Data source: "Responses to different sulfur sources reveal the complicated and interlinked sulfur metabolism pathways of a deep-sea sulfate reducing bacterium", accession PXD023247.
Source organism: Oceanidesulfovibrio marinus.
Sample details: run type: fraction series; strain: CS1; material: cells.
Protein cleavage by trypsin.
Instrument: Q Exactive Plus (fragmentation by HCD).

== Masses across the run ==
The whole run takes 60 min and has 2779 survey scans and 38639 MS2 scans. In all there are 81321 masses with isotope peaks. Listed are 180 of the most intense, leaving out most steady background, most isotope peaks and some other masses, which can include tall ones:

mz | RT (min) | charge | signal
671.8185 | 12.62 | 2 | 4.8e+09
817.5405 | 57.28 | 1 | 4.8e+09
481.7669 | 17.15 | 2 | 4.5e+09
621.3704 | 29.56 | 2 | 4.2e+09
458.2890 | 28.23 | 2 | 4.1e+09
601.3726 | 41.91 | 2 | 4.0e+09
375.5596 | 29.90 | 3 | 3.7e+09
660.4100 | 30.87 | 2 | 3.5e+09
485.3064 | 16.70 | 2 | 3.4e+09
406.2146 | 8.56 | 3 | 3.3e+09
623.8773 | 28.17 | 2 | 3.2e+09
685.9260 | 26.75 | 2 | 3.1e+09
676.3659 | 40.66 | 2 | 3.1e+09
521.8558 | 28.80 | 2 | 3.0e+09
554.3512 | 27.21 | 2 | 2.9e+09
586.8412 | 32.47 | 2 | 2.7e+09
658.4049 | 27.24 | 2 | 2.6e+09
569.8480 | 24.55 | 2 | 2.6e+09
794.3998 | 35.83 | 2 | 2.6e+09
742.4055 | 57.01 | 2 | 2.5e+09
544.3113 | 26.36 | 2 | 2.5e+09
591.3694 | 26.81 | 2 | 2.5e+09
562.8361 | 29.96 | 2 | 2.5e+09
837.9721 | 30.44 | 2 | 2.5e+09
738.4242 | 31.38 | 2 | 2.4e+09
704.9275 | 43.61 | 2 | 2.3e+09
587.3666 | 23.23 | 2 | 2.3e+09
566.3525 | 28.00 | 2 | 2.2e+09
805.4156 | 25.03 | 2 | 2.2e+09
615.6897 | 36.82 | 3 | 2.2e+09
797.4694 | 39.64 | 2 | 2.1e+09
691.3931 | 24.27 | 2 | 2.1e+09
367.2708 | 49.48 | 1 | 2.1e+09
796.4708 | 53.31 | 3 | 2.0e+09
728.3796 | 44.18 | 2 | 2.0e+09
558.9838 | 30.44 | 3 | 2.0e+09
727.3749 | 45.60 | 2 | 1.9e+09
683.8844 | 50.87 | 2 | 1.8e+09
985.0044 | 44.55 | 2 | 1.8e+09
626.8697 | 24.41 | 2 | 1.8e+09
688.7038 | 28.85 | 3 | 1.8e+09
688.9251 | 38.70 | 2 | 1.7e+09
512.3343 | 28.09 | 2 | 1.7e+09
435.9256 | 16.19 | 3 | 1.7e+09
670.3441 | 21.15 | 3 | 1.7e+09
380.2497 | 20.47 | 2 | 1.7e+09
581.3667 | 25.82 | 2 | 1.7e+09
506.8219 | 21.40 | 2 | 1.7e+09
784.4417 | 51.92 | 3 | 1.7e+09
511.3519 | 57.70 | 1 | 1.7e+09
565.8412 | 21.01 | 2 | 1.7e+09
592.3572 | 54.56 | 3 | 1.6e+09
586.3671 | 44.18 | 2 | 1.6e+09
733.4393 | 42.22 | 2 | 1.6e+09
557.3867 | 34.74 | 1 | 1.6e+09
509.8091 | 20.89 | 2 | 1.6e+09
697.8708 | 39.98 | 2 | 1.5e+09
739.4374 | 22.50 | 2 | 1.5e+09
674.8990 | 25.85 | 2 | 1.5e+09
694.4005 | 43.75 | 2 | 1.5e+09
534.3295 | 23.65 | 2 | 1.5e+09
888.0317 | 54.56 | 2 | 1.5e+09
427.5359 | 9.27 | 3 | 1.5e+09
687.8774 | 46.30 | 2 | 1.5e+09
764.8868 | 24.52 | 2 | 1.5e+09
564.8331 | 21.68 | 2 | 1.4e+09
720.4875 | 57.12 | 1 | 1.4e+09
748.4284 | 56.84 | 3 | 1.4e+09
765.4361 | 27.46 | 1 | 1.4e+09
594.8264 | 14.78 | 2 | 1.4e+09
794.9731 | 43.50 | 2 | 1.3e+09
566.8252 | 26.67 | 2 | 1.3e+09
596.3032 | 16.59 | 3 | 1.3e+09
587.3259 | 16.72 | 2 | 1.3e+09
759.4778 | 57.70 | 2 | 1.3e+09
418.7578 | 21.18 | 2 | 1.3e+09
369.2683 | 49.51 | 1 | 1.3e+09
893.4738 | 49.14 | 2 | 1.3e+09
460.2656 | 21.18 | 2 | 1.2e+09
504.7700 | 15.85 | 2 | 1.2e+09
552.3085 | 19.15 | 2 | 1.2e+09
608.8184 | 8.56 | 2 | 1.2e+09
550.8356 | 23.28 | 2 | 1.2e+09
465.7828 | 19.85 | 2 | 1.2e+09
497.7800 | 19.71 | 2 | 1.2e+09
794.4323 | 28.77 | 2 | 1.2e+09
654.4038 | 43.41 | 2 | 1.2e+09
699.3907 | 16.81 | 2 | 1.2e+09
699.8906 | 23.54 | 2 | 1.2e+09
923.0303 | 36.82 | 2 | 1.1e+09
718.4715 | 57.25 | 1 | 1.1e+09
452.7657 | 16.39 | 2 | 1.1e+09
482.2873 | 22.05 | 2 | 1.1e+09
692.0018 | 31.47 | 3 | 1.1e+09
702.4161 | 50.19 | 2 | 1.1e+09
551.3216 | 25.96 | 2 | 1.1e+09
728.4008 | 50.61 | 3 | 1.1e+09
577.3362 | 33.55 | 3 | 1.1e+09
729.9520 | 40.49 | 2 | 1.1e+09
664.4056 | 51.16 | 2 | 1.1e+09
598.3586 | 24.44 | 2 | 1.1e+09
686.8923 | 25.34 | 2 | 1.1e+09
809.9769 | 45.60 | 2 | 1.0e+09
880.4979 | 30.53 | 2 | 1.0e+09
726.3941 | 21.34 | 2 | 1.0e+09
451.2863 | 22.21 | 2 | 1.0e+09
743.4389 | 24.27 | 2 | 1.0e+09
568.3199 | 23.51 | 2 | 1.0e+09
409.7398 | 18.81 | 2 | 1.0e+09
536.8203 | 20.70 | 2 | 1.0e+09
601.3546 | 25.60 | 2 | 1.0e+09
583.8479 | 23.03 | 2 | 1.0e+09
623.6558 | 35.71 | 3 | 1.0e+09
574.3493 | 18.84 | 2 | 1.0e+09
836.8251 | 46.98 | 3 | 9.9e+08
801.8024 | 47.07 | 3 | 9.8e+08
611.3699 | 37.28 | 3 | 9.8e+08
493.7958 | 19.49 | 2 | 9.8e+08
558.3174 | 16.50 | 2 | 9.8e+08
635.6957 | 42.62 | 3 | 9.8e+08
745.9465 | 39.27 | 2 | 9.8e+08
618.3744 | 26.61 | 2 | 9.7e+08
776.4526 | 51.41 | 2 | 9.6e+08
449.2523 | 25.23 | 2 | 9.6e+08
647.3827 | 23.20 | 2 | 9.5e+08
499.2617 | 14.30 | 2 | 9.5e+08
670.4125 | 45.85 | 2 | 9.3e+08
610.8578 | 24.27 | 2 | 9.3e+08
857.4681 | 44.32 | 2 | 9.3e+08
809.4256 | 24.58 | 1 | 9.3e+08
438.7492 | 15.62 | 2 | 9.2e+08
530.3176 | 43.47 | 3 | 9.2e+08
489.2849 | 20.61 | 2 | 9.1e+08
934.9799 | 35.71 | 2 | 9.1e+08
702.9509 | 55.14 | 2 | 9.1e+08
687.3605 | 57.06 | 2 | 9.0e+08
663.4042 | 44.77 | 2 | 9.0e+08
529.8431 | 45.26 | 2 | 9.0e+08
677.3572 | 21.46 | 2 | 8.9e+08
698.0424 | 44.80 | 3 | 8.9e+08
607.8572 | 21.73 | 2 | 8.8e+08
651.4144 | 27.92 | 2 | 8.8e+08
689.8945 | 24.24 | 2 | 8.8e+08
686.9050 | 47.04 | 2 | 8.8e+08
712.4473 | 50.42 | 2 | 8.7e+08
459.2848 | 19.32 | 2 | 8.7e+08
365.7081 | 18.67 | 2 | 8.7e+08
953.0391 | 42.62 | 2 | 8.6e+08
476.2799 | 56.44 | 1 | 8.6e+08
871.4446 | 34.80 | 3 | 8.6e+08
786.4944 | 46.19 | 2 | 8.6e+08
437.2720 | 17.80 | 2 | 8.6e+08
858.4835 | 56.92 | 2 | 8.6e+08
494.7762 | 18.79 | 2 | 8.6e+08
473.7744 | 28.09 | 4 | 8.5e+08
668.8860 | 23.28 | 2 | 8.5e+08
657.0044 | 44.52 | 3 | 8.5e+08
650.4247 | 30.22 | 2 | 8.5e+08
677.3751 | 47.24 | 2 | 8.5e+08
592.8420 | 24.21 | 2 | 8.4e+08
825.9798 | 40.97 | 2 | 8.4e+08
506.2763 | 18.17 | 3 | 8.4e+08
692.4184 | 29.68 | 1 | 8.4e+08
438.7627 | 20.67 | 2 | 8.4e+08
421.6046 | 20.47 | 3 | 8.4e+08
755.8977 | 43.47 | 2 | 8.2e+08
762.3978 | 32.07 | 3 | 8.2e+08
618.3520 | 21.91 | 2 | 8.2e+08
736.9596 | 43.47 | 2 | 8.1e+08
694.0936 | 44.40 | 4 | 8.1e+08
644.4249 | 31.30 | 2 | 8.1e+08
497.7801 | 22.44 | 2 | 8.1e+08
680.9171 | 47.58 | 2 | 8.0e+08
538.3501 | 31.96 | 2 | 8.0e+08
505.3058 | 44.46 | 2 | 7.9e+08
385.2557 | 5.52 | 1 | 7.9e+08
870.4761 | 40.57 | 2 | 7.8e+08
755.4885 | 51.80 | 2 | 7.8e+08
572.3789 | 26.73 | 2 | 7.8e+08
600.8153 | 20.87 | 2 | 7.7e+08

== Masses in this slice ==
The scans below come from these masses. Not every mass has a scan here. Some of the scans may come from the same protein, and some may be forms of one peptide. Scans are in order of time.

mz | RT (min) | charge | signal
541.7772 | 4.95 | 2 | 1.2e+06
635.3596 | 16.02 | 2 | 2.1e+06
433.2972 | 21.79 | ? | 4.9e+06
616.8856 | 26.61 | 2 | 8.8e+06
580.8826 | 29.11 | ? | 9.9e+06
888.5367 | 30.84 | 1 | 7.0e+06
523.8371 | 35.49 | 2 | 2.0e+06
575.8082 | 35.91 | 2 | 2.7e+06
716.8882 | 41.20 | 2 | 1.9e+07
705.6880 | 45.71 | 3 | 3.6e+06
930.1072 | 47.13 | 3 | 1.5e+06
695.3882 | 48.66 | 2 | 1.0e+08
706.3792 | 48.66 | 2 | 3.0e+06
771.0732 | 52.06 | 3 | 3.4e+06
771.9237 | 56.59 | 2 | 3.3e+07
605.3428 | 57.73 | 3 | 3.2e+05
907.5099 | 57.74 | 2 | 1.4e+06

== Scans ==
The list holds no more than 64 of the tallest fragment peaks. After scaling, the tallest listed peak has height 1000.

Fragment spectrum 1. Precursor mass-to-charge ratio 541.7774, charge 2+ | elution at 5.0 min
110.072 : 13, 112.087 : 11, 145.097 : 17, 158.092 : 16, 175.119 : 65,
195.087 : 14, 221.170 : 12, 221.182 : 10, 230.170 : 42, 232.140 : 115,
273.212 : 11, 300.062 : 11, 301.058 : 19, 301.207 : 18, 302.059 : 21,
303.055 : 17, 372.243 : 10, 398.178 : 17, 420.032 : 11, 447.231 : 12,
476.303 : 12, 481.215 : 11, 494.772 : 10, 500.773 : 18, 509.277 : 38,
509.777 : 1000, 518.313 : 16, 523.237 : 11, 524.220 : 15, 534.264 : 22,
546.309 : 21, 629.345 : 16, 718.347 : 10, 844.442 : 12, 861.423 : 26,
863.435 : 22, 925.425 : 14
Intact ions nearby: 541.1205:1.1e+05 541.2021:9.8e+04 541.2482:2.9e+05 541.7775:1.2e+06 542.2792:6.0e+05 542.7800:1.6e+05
Sequences that fit:
1. [TMT6plex]-AASSM[Oxidation]SQR [90%]
Protein: Uncharacterized protein (DQK91_13835, A0A6P1ZE94)
Peak assignments: 509.777 = p-CH4SO²⁺, 175.119 = y1, 230.170 = intact tag, 546.309 = b4, 301.207 = b1, 518.313 = a4, 158.092 = y1-NH3, 629.345 = b5-CH4SO, 844.442 = b7-CH4SO, 273.212 = a1, 112.087 = Imm-R-NH3, 372.243 = b2, 718.347 = y7-CH4SO

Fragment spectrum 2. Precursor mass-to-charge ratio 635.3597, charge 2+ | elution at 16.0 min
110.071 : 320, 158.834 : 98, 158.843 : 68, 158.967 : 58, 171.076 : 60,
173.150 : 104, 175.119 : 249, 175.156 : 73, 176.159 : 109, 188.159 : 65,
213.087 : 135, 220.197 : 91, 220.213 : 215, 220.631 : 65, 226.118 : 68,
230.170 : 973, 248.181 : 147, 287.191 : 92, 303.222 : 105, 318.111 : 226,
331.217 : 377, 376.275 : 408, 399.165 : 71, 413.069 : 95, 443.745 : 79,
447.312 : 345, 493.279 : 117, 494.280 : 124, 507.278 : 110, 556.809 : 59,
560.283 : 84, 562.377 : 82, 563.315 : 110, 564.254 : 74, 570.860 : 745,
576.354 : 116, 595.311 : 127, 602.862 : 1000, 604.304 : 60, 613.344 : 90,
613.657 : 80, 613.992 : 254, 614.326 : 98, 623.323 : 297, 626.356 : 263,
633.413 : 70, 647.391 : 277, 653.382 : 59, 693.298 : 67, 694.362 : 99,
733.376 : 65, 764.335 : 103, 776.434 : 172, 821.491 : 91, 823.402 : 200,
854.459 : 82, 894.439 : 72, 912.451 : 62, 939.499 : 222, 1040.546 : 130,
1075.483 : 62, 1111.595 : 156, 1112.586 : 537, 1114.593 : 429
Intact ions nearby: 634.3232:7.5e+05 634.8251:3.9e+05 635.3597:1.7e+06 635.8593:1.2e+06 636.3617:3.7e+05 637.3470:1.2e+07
Sequences that fit:
1. [TMT6plex]-TYEAEAK[TMT6plex] [99%]
Protein: Uncharacterized protein (DQK91_13835, A0A6P1ZE94)
Peak assignments: 230.170 = intact tag, 376.275 = y1, 331.217 = b1, 447.312 = y2, 623.323 = b3, 647.391 = y4, 626.356 = p-H2O²⁺, 939.499 = y6, 823.402 = b5, 776.434 = y5, 494.280 = b2, 576.354 = y3, 303.222 = a1, 694.362 = b4, 894.439 = b6

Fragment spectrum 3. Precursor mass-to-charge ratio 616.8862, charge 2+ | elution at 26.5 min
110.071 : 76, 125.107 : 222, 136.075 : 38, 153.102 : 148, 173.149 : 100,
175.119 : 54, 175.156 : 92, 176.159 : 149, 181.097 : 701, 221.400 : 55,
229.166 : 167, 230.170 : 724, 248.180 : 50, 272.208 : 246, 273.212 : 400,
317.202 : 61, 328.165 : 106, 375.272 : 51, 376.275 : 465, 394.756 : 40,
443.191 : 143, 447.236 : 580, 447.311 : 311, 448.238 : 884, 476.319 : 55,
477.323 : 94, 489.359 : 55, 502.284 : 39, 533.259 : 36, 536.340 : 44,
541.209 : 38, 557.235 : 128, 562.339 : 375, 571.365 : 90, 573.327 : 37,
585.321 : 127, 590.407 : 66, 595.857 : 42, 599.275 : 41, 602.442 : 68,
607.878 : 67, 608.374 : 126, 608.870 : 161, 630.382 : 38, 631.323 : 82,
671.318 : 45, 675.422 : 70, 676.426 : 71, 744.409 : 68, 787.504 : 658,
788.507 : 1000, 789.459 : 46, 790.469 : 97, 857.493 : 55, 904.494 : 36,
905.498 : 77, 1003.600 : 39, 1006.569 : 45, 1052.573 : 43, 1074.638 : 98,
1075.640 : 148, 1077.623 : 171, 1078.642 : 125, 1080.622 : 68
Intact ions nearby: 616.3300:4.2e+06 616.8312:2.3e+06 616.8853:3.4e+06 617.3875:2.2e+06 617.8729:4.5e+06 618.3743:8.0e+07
Sequences that fit:
1. [TMT6plex]-SNAELLK[TMT6plex] [90%]
Protein: Flagellar protein FliL (E8L03_12480, A0ABX6NJ80)
Peak assignments: 230.170 = intact tag, 376.275 = y1, 608.870 = p-NH3²⁺ 13C, 608.374 = p-NH3²⁺, 631.323 = b4, 602.442 = y3, 744.409 = b5, 607.878 = p-H2O²⁺, 317.202 = b1, 489.359 = y2, 857.493 = b6, 502.284 = b3

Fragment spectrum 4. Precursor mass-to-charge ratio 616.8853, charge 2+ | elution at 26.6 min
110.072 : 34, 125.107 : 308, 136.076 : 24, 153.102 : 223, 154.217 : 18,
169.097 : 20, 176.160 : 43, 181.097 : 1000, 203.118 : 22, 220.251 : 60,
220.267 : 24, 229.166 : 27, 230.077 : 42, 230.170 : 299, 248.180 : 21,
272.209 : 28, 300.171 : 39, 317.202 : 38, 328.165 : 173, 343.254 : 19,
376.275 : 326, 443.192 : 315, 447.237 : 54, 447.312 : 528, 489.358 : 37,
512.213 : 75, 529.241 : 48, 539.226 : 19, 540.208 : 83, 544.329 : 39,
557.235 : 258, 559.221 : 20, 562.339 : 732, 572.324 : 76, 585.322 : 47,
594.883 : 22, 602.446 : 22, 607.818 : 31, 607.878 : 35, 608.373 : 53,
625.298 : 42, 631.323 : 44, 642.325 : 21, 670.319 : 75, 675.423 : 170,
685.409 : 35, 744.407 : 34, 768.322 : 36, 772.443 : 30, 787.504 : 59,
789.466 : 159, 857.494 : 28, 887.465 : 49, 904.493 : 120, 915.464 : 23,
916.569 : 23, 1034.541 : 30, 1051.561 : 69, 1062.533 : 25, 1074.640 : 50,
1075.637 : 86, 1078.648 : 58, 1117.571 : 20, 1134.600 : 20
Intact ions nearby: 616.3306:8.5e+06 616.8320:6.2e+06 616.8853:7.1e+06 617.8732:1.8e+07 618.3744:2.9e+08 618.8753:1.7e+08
The same precursor as scan 3 and at about the same time. Shared peaks include that scan's b1, b4, b5, b6, y1, y2 and y3.
Sequences that fit:
1. [TMT6plex]-SNAELLK[TMT6plex] [90%]
Protein: Flagellar protein FliL (E8L03_12480, A0ABX6NJ80)
Peak assignments: 376.275 = y1, 230.170 = intact tag, 608.373 = p-NH3²⁺, 631.323 = b4, 317.202 = b1, 489.358 = y2, 607.878 = p-H2O²⁺, 744.407 = b5, 857.494 = b6, 916.569 = y6, 602.446 = y3

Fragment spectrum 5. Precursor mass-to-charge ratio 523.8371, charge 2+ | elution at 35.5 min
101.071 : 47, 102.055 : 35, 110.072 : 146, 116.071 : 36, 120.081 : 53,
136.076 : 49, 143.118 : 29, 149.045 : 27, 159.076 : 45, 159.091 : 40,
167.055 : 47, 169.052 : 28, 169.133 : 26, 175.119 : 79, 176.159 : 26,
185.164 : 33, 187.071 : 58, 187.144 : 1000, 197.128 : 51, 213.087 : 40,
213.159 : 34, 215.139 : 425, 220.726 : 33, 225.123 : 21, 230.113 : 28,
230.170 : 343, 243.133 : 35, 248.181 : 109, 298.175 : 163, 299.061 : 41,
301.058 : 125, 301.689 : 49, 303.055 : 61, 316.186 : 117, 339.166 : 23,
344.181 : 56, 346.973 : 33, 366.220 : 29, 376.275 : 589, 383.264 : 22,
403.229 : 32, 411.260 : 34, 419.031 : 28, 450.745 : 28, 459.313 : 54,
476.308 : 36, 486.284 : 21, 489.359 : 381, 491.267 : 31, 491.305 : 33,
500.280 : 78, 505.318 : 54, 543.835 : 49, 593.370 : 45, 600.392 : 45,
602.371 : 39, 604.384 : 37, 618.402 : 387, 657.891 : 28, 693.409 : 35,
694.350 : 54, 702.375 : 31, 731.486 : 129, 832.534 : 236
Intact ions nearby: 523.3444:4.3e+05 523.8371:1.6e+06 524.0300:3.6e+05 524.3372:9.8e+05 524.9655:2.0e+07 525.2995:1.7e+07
Sequences that fit:
1. TITLELK[TMT6plex] [98%]
Protein: Small ribosomal subunit protein uS8 (rpsH, A0A6P1ZCN8)
Peak assignments: 187.144 = a2, 376.275 = y1, 215.139 = b2, 618.402 = y3, 489.359 = y2, 230.170 = intact tag, 832.534 = y5, 298.175 = b3-H2O, 731.486 = y4, 316.186 = b3, 344.181 = int. TLE, 197.128 = b2-H2O, 600.392 = y3-H2O, 102.055 = Imm-E, 243.133 = int. LE, 411.260 = b4-H2O, 225.123 = int. LE-H2O

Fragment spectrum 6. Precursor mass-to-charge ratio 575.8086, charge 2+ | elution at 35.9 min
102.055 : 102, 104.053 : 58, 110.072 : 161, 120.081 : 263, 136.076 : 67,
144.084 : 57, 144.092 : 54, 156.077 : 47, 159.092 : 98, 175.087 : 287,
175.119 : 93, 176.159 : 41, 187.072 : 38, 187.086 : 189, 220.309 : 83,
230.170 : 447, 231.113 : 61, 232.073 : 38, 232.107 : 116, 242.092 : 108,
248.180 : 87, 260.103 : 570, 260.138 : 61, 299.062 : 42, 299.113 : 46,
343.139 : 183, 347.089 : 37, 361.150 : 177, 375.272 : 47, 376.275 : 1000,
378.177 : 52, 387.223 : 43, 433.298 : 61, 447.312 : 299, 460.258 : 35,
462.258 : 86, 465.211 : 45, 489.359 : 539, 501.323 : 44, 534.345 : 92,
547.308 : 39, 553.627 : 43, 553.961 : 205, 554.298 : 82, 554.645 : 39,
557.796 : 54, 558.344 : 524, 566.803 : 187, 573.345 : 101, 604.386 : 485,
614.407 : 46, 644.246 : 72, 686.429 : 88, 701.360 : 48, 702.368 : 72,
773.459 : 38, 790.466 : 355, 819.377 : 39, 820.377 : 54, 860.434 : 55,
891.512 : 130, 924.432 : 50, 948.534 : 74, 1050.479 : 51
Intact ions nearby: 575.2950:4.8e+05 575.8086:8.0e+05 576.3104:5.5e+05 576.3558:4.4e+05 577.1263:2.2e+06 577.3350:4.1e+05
Sequences that fit: no reliable match

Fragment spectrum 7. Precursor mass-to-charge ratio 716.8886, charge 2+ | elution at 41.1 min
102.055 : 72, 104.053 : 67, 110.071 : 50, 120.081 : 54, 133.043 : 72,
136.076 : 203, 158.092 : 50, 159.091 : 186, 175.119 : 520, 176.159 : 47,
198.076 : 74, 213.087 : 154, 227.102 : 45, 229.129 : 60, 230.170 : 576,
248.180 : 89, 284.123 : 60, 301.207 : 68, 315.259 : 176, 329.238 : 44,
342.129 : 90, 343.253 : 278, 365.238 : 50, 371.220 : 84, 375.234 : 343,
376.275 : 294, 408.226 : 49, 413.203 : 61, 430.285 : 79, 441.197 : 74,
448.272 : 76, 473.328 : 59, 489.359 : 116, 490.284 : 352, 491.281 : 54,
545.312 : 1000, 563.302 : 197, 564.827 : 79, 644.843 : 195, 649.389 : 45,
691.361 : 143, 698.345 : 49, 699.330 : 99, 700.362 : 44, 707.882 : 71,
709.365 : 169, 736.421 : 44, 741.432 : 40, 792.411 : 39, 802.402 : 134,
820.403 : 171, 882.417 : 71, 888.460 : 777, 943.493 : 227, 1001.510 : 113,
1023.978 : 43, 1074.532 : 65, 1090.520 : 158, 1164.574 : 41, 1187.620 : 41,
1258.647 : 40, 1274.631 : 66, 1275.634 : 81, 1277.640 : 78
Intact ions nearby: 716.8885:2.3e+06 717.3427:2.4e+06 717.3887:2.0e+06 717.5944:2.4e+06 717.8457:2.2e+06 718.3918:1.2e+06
Sequences that fit:
1. [TMT6plex]-ISDPVSDMLAR [99%]
Protein: Small ribosomal subunit protein uS8 (rpsH, A0A6P1ZCN8)
Peak assignments: 545.312 = b3, 888.460 = y8, 230.170 = intact tag, 175.119 = y1, 490.284 = y4, 343.253 = b1, 943.493 = b7, 315.259 = a1, 1090.520 = y10, 213.087 = int. DP, 430.285 = b2, 707.882 = p-H2O²⁺, 104.053 = Imm-M, 1074.532 = b8, 229.129 = y2-NH3, 158.092 = y1-NH3, 1187.620 = b9, 741.432 = b5, 1258.647 = b10

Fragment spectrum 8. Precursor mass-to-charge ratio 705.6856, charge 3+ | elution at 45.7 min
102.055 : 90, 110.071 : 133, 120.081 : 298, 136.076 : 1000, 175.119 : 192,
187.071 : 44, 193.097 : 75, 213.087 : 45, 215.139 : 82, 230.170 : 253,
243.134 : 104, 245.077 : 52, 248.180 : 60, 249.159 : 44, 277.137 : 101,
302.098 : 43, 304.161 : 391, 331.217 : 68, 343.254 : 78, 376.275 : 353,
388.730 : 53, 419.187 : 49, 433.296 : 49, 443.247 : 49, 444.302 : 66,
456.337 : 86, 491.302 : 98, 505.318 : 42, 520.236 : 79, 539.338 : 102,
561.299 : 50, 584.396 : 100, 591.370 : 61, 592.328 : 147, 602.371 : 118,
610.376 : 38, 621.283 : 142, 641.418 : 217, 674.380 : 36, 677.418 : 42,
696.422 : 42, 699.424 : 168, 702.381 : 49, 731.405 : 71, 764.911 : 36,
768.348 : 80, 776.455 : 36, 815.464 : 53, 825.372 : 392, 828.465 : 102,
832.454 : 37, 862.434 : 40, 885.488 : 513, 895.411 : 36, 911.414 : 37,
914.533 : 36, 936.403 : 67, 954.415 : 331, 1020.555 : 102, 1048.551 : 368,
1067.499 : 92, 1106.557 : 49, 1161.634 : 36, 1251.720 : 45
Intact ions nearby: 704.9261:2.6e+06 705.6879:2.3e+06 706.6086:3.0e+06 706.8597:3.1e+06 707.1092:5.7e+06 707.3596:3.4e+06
Sequences that fit:
1. [TMT6plex]-ILQDEGYIEGFTTDER [99%]
Protein: Small ribosomal subunit protein uS8 (rpsH, A0A6P1ZCN8)
Peak assignments: 136.076 = Imm-Y, 885.488 = b6, 825.372 = y7, 304.161 = y2, 1048.551 = b7, 954.415 = y8, 120.081 = Imm-F, 230.170 = intact tag, 175.119 = y1, 699.424 = b4, 621.283 = y5, 243.134 = int. IE, 828.465 = b5, 1020.555 = a7, 584.396 = b3, 1067.499 = y9, 102.055 = Imm-E, 456.337 = b2, 215.139 = int. IE-CO, 768.348 = y6, 520.236 = y4, 343.254 = b1, 936.403 = y8-H2O, 245.077 = int. DE, 419.187 = y3, 187.071 = int. EG, 302.098 = int. DEG, 1161.634 = b8

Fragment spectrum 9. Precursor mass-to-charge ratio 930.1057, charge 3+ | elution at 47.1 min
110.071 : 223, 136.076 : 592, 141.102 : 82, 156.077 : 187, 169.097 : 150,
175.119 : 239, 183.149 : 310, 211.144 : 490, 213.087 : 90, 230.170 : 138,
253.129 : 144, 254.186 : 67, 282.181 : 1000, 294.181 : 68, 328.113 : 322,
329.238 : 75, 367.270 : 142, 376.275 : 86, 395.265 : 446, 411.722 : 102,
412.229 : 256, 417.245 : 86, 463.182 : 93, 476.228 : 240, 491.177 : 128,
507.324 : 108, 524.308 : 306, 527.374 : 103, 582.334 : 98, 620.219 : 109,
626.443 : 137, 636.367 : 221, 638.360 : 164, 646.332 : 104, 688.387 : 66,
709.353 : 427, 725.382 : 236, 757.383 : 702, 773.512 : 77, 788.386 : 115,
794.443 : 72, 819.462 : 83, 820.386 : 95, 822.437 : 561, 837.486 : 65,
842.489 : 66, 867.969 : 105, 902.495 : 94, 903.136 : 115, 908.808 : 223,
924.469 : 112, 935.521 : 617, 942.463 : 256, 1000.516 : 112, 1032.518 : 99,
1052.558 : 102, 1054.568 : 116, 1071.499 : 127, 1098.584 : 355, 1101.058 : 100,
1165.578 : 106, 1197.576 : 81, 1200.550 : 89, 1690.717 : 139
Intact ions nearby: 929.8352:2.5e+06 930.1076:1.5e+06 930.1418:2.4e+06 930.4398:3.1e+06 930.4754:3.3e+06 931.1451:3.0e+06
Sequences that fit:
1. [TMT6plex]-YMANLLYPDDYEEGQPNELER [99%]
Protein: Uncharacterized protein (DQK91_13835, A0A6P1ZE94)
Peak assignments: 757.383 = y6, 935.521 = b6, 136.076 = Imm-Y, 822.437 = b5, 709.353 = b4, 1098.584 = b7, 328.113 = int. PDD, 942.463 = y8, 175.119 = y1, 1690.717 = y14, 230.170 = intact tag, 491.177 = int. YPDD, 1071.499 = y9, 620.219 = int. PDDYE, 1200.550 = y10, 417.245 = y3, 794.443 = a5

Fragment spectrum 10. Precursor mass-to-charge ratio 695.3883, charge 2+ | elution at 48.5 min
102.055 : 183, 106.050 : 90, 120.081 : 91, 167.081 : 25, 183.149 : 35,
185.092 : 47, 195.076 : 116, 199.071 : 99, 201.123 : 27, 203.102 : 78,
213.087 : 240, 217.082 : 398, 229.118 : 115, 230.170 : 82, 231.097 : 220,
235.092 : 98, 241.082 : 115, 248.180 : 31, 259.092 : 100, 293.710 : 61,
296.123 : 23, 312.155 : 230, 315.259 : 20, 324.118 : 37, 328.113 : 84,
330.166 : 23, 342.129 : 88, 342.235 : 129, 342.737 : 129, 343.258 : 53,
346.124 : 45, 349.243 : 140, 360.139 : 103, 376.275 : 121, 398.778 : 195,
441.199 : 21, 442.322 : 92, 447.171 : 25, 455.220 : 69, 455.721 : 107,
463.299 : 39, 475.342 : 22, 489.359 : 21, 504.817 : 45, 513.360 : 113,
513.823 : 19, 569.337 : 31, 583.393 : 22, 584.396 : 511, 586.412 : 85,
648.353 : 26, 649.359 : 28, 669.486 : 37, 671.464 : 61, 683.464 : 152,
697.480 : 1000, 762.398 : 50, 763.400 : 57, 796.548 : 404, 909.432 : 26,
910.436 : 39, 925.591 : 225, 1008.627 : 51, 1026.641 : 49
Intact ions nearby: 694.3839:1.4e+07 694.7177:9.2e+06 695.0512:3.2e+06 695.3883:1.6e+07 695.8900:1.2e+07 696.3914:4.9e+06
Sequences that fit:
1. [TMT6plex]-LVAAIVETEES [99%]
Protein: Uncharacterized protein (DQK91_13835, A0A6P1ZE94)
Peak assignments: 697.480 = b5, 584.396 = b4, 796.548 = b6, 217.082 = y2-H2O, 213.087 = int. ET-H2O, 312.155 = int. VET-H2O, 925.591 = b7, 231.097 = int. ET, 102.055 = Imm-E, 241.082 = int. EE-H2O, 229.118 = int. VE, 513.360 = b3, 360.139 = int. ETE, 259.092 = int. EE, 235.092 = y2, 442.322 = b2, 106.050 = y1, 342.129 = int. ETE-H2O, 230.170 = intact tag, 203.102 = int. ET-CO, 343.258 = b1, 1008.627 = b8-H2O, 1026.641 = b8, 346.124 = y3-H2O, 669.486 = a5, 201.123 = int. VE-CO, 447.171 = y4-H2O, 330.166 = int. VET, 315.259 = a1
Probable second peptide in the scan: [TMT6plex]-GFVDNM[Oxidation]VAGGGFPPIK[TMT6plex] (3+), giving 376.275 = y1, 489.359 = y2, 586.412 = y3, 648.353 = b4, 683.464 = y4, 762.398 = b5, 909.432 = b6

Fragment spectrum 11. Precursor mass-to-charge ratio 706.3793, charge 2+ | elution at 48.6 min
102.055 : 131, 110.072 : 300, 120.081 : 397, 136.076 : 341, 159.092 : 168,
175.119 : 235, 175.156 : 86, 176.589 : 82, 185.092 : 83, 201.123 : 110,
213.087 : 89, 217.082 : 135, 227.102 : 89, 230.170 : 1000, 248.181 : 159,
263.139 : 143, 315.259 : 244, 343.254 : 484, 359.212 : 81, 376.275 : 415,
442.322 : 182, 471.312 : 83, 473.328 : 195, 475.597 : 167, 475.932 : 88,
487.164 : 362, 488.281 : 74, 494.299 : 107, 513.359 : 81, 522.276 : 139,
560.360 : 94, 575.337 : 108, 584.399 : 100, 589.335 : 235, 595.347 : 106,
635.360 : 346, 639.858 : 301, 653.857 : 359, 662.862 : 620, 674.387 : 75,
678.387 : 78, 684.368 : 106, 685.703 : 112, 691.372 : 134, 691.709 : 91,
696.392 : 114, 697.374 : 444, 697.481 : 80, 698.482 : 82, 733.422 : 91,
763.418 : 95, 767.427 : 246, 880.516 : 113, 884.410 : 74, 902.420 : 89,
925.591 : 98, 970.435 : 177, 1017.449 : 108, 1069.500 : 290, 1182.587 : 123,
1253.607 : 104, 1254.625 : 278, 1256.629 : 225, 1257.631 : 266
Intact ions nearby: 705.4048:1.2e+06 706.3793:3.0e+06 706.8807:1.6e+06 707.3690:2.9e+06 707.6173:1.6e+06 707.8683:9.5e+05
Relative to scan 10, the neutral mass is about 21.98 Da heavier. The peaks in common include scan 10's b1, b2, b3, b4, b5 and b7.
Sequences that fit:
1. [TMT6plex]-LVAAIVETEES plus a sodium ion in place of a proton (+21.982 Da), site not determined [90%]
Protein: Uncharacterized protein (DQK91_13835, A0A6P1ZE94)
Peak assignments: 230.170 = intact tag, 343.254 = b1, 697.374 = p-H2O²⁺, 487.164 = y4, 1069.500 = y10, 315.259 = a1, 442.322 = b2, 970.435 = y9, 217.082 = y2-H2O, 102.055 = Imm-E, 584.399 = b4, 925.591 = b7, 513.359 = b3, 697.481 = b5

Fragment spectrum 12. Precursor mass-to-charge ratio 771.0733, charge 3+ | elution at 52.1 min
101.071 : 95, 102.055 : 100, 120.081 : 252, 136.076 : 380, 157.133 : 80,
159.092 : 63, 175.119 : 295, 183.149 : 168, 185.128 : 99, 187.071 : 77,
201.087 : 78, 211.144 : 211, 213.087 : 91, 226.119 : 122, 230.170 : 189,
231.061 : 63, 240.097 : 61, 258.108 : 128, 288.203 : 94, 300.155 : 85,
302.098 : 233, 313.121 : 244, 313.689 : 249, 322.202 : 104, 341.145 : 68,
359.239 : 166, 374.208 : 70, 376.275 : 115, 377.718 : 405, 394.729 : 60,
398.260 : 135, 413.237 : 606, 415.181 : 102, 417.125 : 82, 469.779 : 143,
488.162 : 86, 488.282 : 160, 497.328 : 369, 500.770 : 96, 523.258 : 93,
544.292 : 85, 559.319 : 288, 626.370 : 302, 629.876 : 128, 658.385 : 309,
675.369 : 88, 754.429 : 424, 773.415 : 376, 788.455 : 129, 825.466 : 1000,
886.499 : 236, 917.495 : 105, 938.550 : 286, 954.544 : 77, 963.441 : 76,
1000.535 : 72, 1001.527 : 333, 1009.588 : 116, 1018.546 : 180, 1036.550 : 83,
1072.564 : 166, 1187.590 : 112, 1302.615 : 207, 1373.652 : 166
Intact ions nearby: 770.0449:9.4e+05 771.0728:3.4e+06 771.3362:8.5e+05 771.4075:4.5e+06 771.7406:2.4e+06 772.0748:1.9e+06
Sequences that fit: unassigned

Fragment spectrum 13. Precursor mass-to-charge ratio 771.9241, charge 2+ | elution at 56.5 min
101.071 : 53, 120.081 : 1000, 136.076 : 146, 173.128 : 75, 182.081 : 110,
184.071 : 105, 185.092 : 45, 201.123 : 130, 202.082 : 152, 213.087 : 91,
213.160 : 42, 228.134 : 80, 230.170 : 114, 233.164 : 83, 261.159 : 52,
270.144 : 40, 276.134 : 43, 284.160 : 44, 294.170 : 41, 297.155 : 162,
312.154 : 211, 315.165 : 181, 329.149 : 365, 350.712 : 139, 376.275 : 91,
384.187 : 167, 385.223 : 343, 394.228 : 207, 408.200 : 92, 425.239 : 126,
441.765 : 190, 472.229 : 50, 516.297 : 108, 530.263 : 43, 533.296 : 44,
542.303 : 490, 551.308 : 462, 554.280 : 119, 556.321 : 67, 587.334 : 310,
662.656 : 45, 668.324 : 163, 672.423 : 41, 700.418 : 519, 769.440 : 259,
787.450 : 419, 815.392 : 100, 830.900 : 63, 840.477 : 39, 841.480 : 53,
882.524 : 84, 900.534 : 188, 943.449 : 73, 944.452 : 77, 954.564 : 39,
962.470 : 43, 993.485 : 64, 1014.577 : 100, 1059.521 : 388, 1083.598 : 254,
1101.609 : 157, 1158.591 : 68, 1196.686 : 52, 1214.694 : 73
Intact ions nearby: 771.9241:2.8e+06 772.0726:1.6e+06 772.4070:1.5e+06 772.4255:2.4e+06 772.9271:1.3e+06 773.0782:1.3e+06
Sequences that fit:
1. [TMT6plex]-ASQALSLNSLFY [99%]
Protein: Uncharacterized protein (DQK91_13835, A0A6P1ZE94)
Peak assignments: 120.081 = Imm-F, 700.418 = b5, 787.450 = b6, 329.149 = y2, 587.334 = b4, 769.440 = b6-H2O, 1083.598 = b9-H2O, 900.534 = b7, 315.165 = int. SLN, 297.155 = int. SLN-H2O, 1101.609 = b9, 202.082 = int. NS, 136.076 = Imm-Y, 201.123 = int. LS, 230.170 = intact tag, 182.081 = y1, 516.297 = b3, 184.071 = int. NS-H2O, 1014.577 = b8, 882.524 = b7-H2O, 233.164 = int. LF-CO, 228.134 = int. LN, 173.128 = int. LS-CO, 1214.694 = b10, 101.071 = Imm-Q, 1196.686 = b10-H2O, 261.159 = int. LF, 672.423 = a5

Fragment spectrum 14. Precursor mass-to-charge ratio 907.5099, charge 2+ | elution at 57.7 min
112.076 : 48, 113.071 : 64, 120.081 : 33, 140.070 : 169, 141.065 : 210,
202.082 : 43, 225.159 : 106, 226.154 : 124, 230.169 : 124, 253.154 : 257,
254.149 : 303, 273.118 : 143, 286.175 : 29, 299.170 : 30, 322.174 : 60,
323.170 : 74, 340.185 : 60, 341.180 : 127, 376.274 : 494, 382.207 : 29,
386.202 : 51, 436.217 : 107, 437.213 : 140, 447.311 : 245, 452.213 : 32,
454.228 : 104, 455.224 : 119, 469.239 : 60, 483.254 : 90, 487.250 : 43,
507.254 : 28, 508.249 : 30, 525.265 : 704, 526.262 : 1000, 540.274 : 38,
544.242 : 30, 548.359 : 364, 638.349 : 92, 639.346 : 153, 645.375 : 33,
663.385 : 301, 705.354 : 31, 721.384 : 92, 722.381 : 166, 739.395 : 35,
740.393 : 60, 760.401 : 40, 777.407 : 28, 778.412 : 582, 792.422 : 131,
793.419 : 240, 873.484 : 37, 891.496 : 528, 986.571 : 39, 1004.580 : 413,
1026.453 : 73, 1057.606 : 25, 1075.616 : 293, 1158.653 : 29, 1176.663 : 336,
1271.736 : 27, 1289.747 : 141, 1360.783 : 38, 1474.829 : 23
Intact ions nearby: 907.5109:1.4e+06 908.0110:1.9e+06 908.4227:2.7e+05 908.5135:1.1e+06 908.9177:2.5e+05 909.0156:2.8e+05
Sequences that fit:
1. [Acetyl]-PISNALTALLDDTAK[TMT6plex] [99%]
Protein: Uncharacterized protein (DQK91_13835, A0A6P1ZE94)
Peak assignments: 525.265 = b5, 778.412 = y5, 891.496 = y6, 376.274 = y1, 1004.580 = y7, 548.359 = y3, 1176.663 = y9, 663.385 = y4, 1075.616 = y8, 253.154 = b2, 447.311 = y2, 140.070 = b1, 273.118 = int. SNA, 1289.747 = y10, 792.422 = b8-H2O, 230.169 = intact tag, 436.217 = b4-H2O, 225.159 = a2, 454.228 = b4, 638.349 = b6, 721.384 = b7-H2O, 322.174 = b3-H2O, 340.185 = b3, 386.202 = int. ISNA, 112.076 = a1, 202.082 = int. SN, 760.401 = y5-H2O, 986.571 = y7-H2O, 1360.783 = y11, 873.484 = y6-H2O, 739.395 = b7, 645.375 = y10²⁺, 299.170 = int. NAL, 1158.653 = y9-H2O, 286.175 = int. ALT, 507.254 = b5-H2O, 1271.736 = y10-H2O, 1057.606 = y8-H2O, 1474.829 = y12

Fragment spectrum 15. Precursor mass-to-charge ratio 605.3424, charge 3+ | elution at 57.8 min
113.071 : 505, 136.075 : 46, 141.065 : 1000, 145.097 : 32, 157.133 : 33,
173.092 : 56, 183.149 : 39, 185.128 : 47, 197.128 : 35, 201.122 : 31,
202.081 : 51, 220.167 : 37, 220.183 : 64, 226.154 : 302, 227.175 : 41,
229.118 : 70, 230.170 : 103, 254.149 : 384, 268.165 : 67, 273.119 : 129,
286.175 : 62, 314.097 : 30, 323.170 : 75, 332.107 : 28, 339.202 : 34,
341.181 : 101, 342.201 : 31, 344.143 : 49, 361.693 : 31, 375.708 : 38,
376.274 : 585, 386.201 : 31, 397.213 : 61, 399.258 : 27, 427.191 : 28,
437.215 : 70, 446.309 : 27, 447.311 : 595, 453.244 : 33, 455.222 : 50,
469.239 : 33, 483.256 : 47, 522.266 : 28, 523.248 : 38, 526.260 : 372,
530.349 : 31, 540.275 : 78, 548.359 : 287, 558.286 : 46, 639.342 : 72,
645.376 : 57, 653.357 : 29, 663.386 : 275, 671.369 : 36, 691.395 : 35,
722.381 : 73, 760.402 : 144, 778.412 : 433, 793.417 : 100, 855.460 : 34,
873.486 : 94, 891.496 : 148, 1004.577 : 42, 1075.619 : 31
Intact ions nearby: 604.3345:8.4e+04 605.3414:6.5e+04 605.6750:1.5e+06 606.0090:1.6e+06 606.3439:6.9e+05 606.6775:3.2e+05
Same neutral mass as scan 14, in a different charge state and at about the same time. Recurring here: that scan's y2, y3, y4, y5, y6, y7, y8 and y10²⁺.
Sequences that fit:
1. [Acetyl]-PISNALTALLDDTAK[TMT6plex] [99%]
Protein: Uncharacterized protein (DQK91_13835, A0A6P1ZE94)
Peak assignments: 447.311 = y2, 376.274 = y1, 778.412 = y5, 548.359 = y3, 663.386 = y4, 891.496 = y6, 760.402 = y5-H2O, 273.119 = int. SNA, 230.170 = intact tag, 873.486 = y6-H2O, 268.165 = int. ALT-H2O, 286.175 = int. ALT, 645.376 = y10²⁺, 344.143 = int. LDD, 1004.577 = y7, 342.201 = int. LLD, 386.201 = int. ISNA, 530.349 = y3-H2O, 1075.619 = y8, 314.097 = int. DDT-H2O, 332.107 = int. DDT, 399.258 = int. LTAL

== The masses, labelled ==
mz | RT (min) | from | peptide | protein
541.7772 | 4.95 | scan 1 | [TMT6plex]-AASSM[Oxidation]SQR | Uncharacterized protein (A0A6P1ZE94)
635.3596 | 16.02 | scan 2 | [TMT6plex]-TYEAEAK[TMT6plex] | Uncharacterized protein (A0A6P1ZE94)
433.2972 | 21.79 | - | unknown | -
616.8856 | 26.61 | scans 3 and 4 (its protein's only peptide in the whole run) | [TMT6plex]-SNAELLK[TMT6plex] | Flagellar protein FliL (A0ABX6NJ80) (rests on one peptide)
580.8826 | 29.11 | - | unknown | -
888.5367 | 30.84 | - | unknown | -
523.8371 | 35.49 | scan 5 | TITLELK[TMT6plex] | rpsH
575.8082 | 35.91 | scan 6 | unknown | -
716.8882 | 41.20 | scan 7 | [TMT6plex]-ISDPVSDMLAR | rpsH
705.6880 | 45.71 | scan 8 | [TMT6plex]-ILQDEGYIEGFTTDER | rpsH
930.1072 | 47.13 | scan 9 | [TMT6plex]-YMANLLYPDDYEEGQPNELER | Uncharacterized protein (A0A6P1ZE94)
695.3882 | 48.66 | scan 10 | [TMT6plex]-LVAAIVETEES | Uncharacterized protein (A0A6P1ZE94)
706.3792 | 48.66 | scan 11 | [TMT6plex]-LVAAIVETEES with a sodium ion in place of a proton (+21.982 Da); the site is not settled | Uncharacterized protein (A0A6P1ZE94)
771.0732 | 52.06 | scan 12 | unknown | -
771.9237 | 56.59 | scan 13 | [TMT6plex]-ASQALSLNSLFY | Uncharacterized protein (A0A6P1ZE94)
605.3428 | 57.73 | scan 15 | [Acetyl]-PISNALTALLDDTAK[TMT6plex] | Uncharacterized protein (A0A6P1ZE94)
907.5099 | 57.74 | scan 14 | [Acetyl]-PISNALTALLDDTAK[TMT6plex] | Uncharacterized protein (A0A6P1ZE94)

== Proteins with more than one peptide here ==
- Scans 1, 2, 9, 10, 11, 13, 14 and 15: 6 peptides of Uncharacterized protein (DQK91_13835, A0A6P1ZE94). These scans cover residues 2-16, 20-26 and 73-123 of its 123 residues.
- Scans 5, 7 and 8: 3 peptides of Small ribosomal subunit protein uS8 (rpsH, A0A6P1ZCN8). These scans cover residues 3-13 and 39-61 of its 127 residues.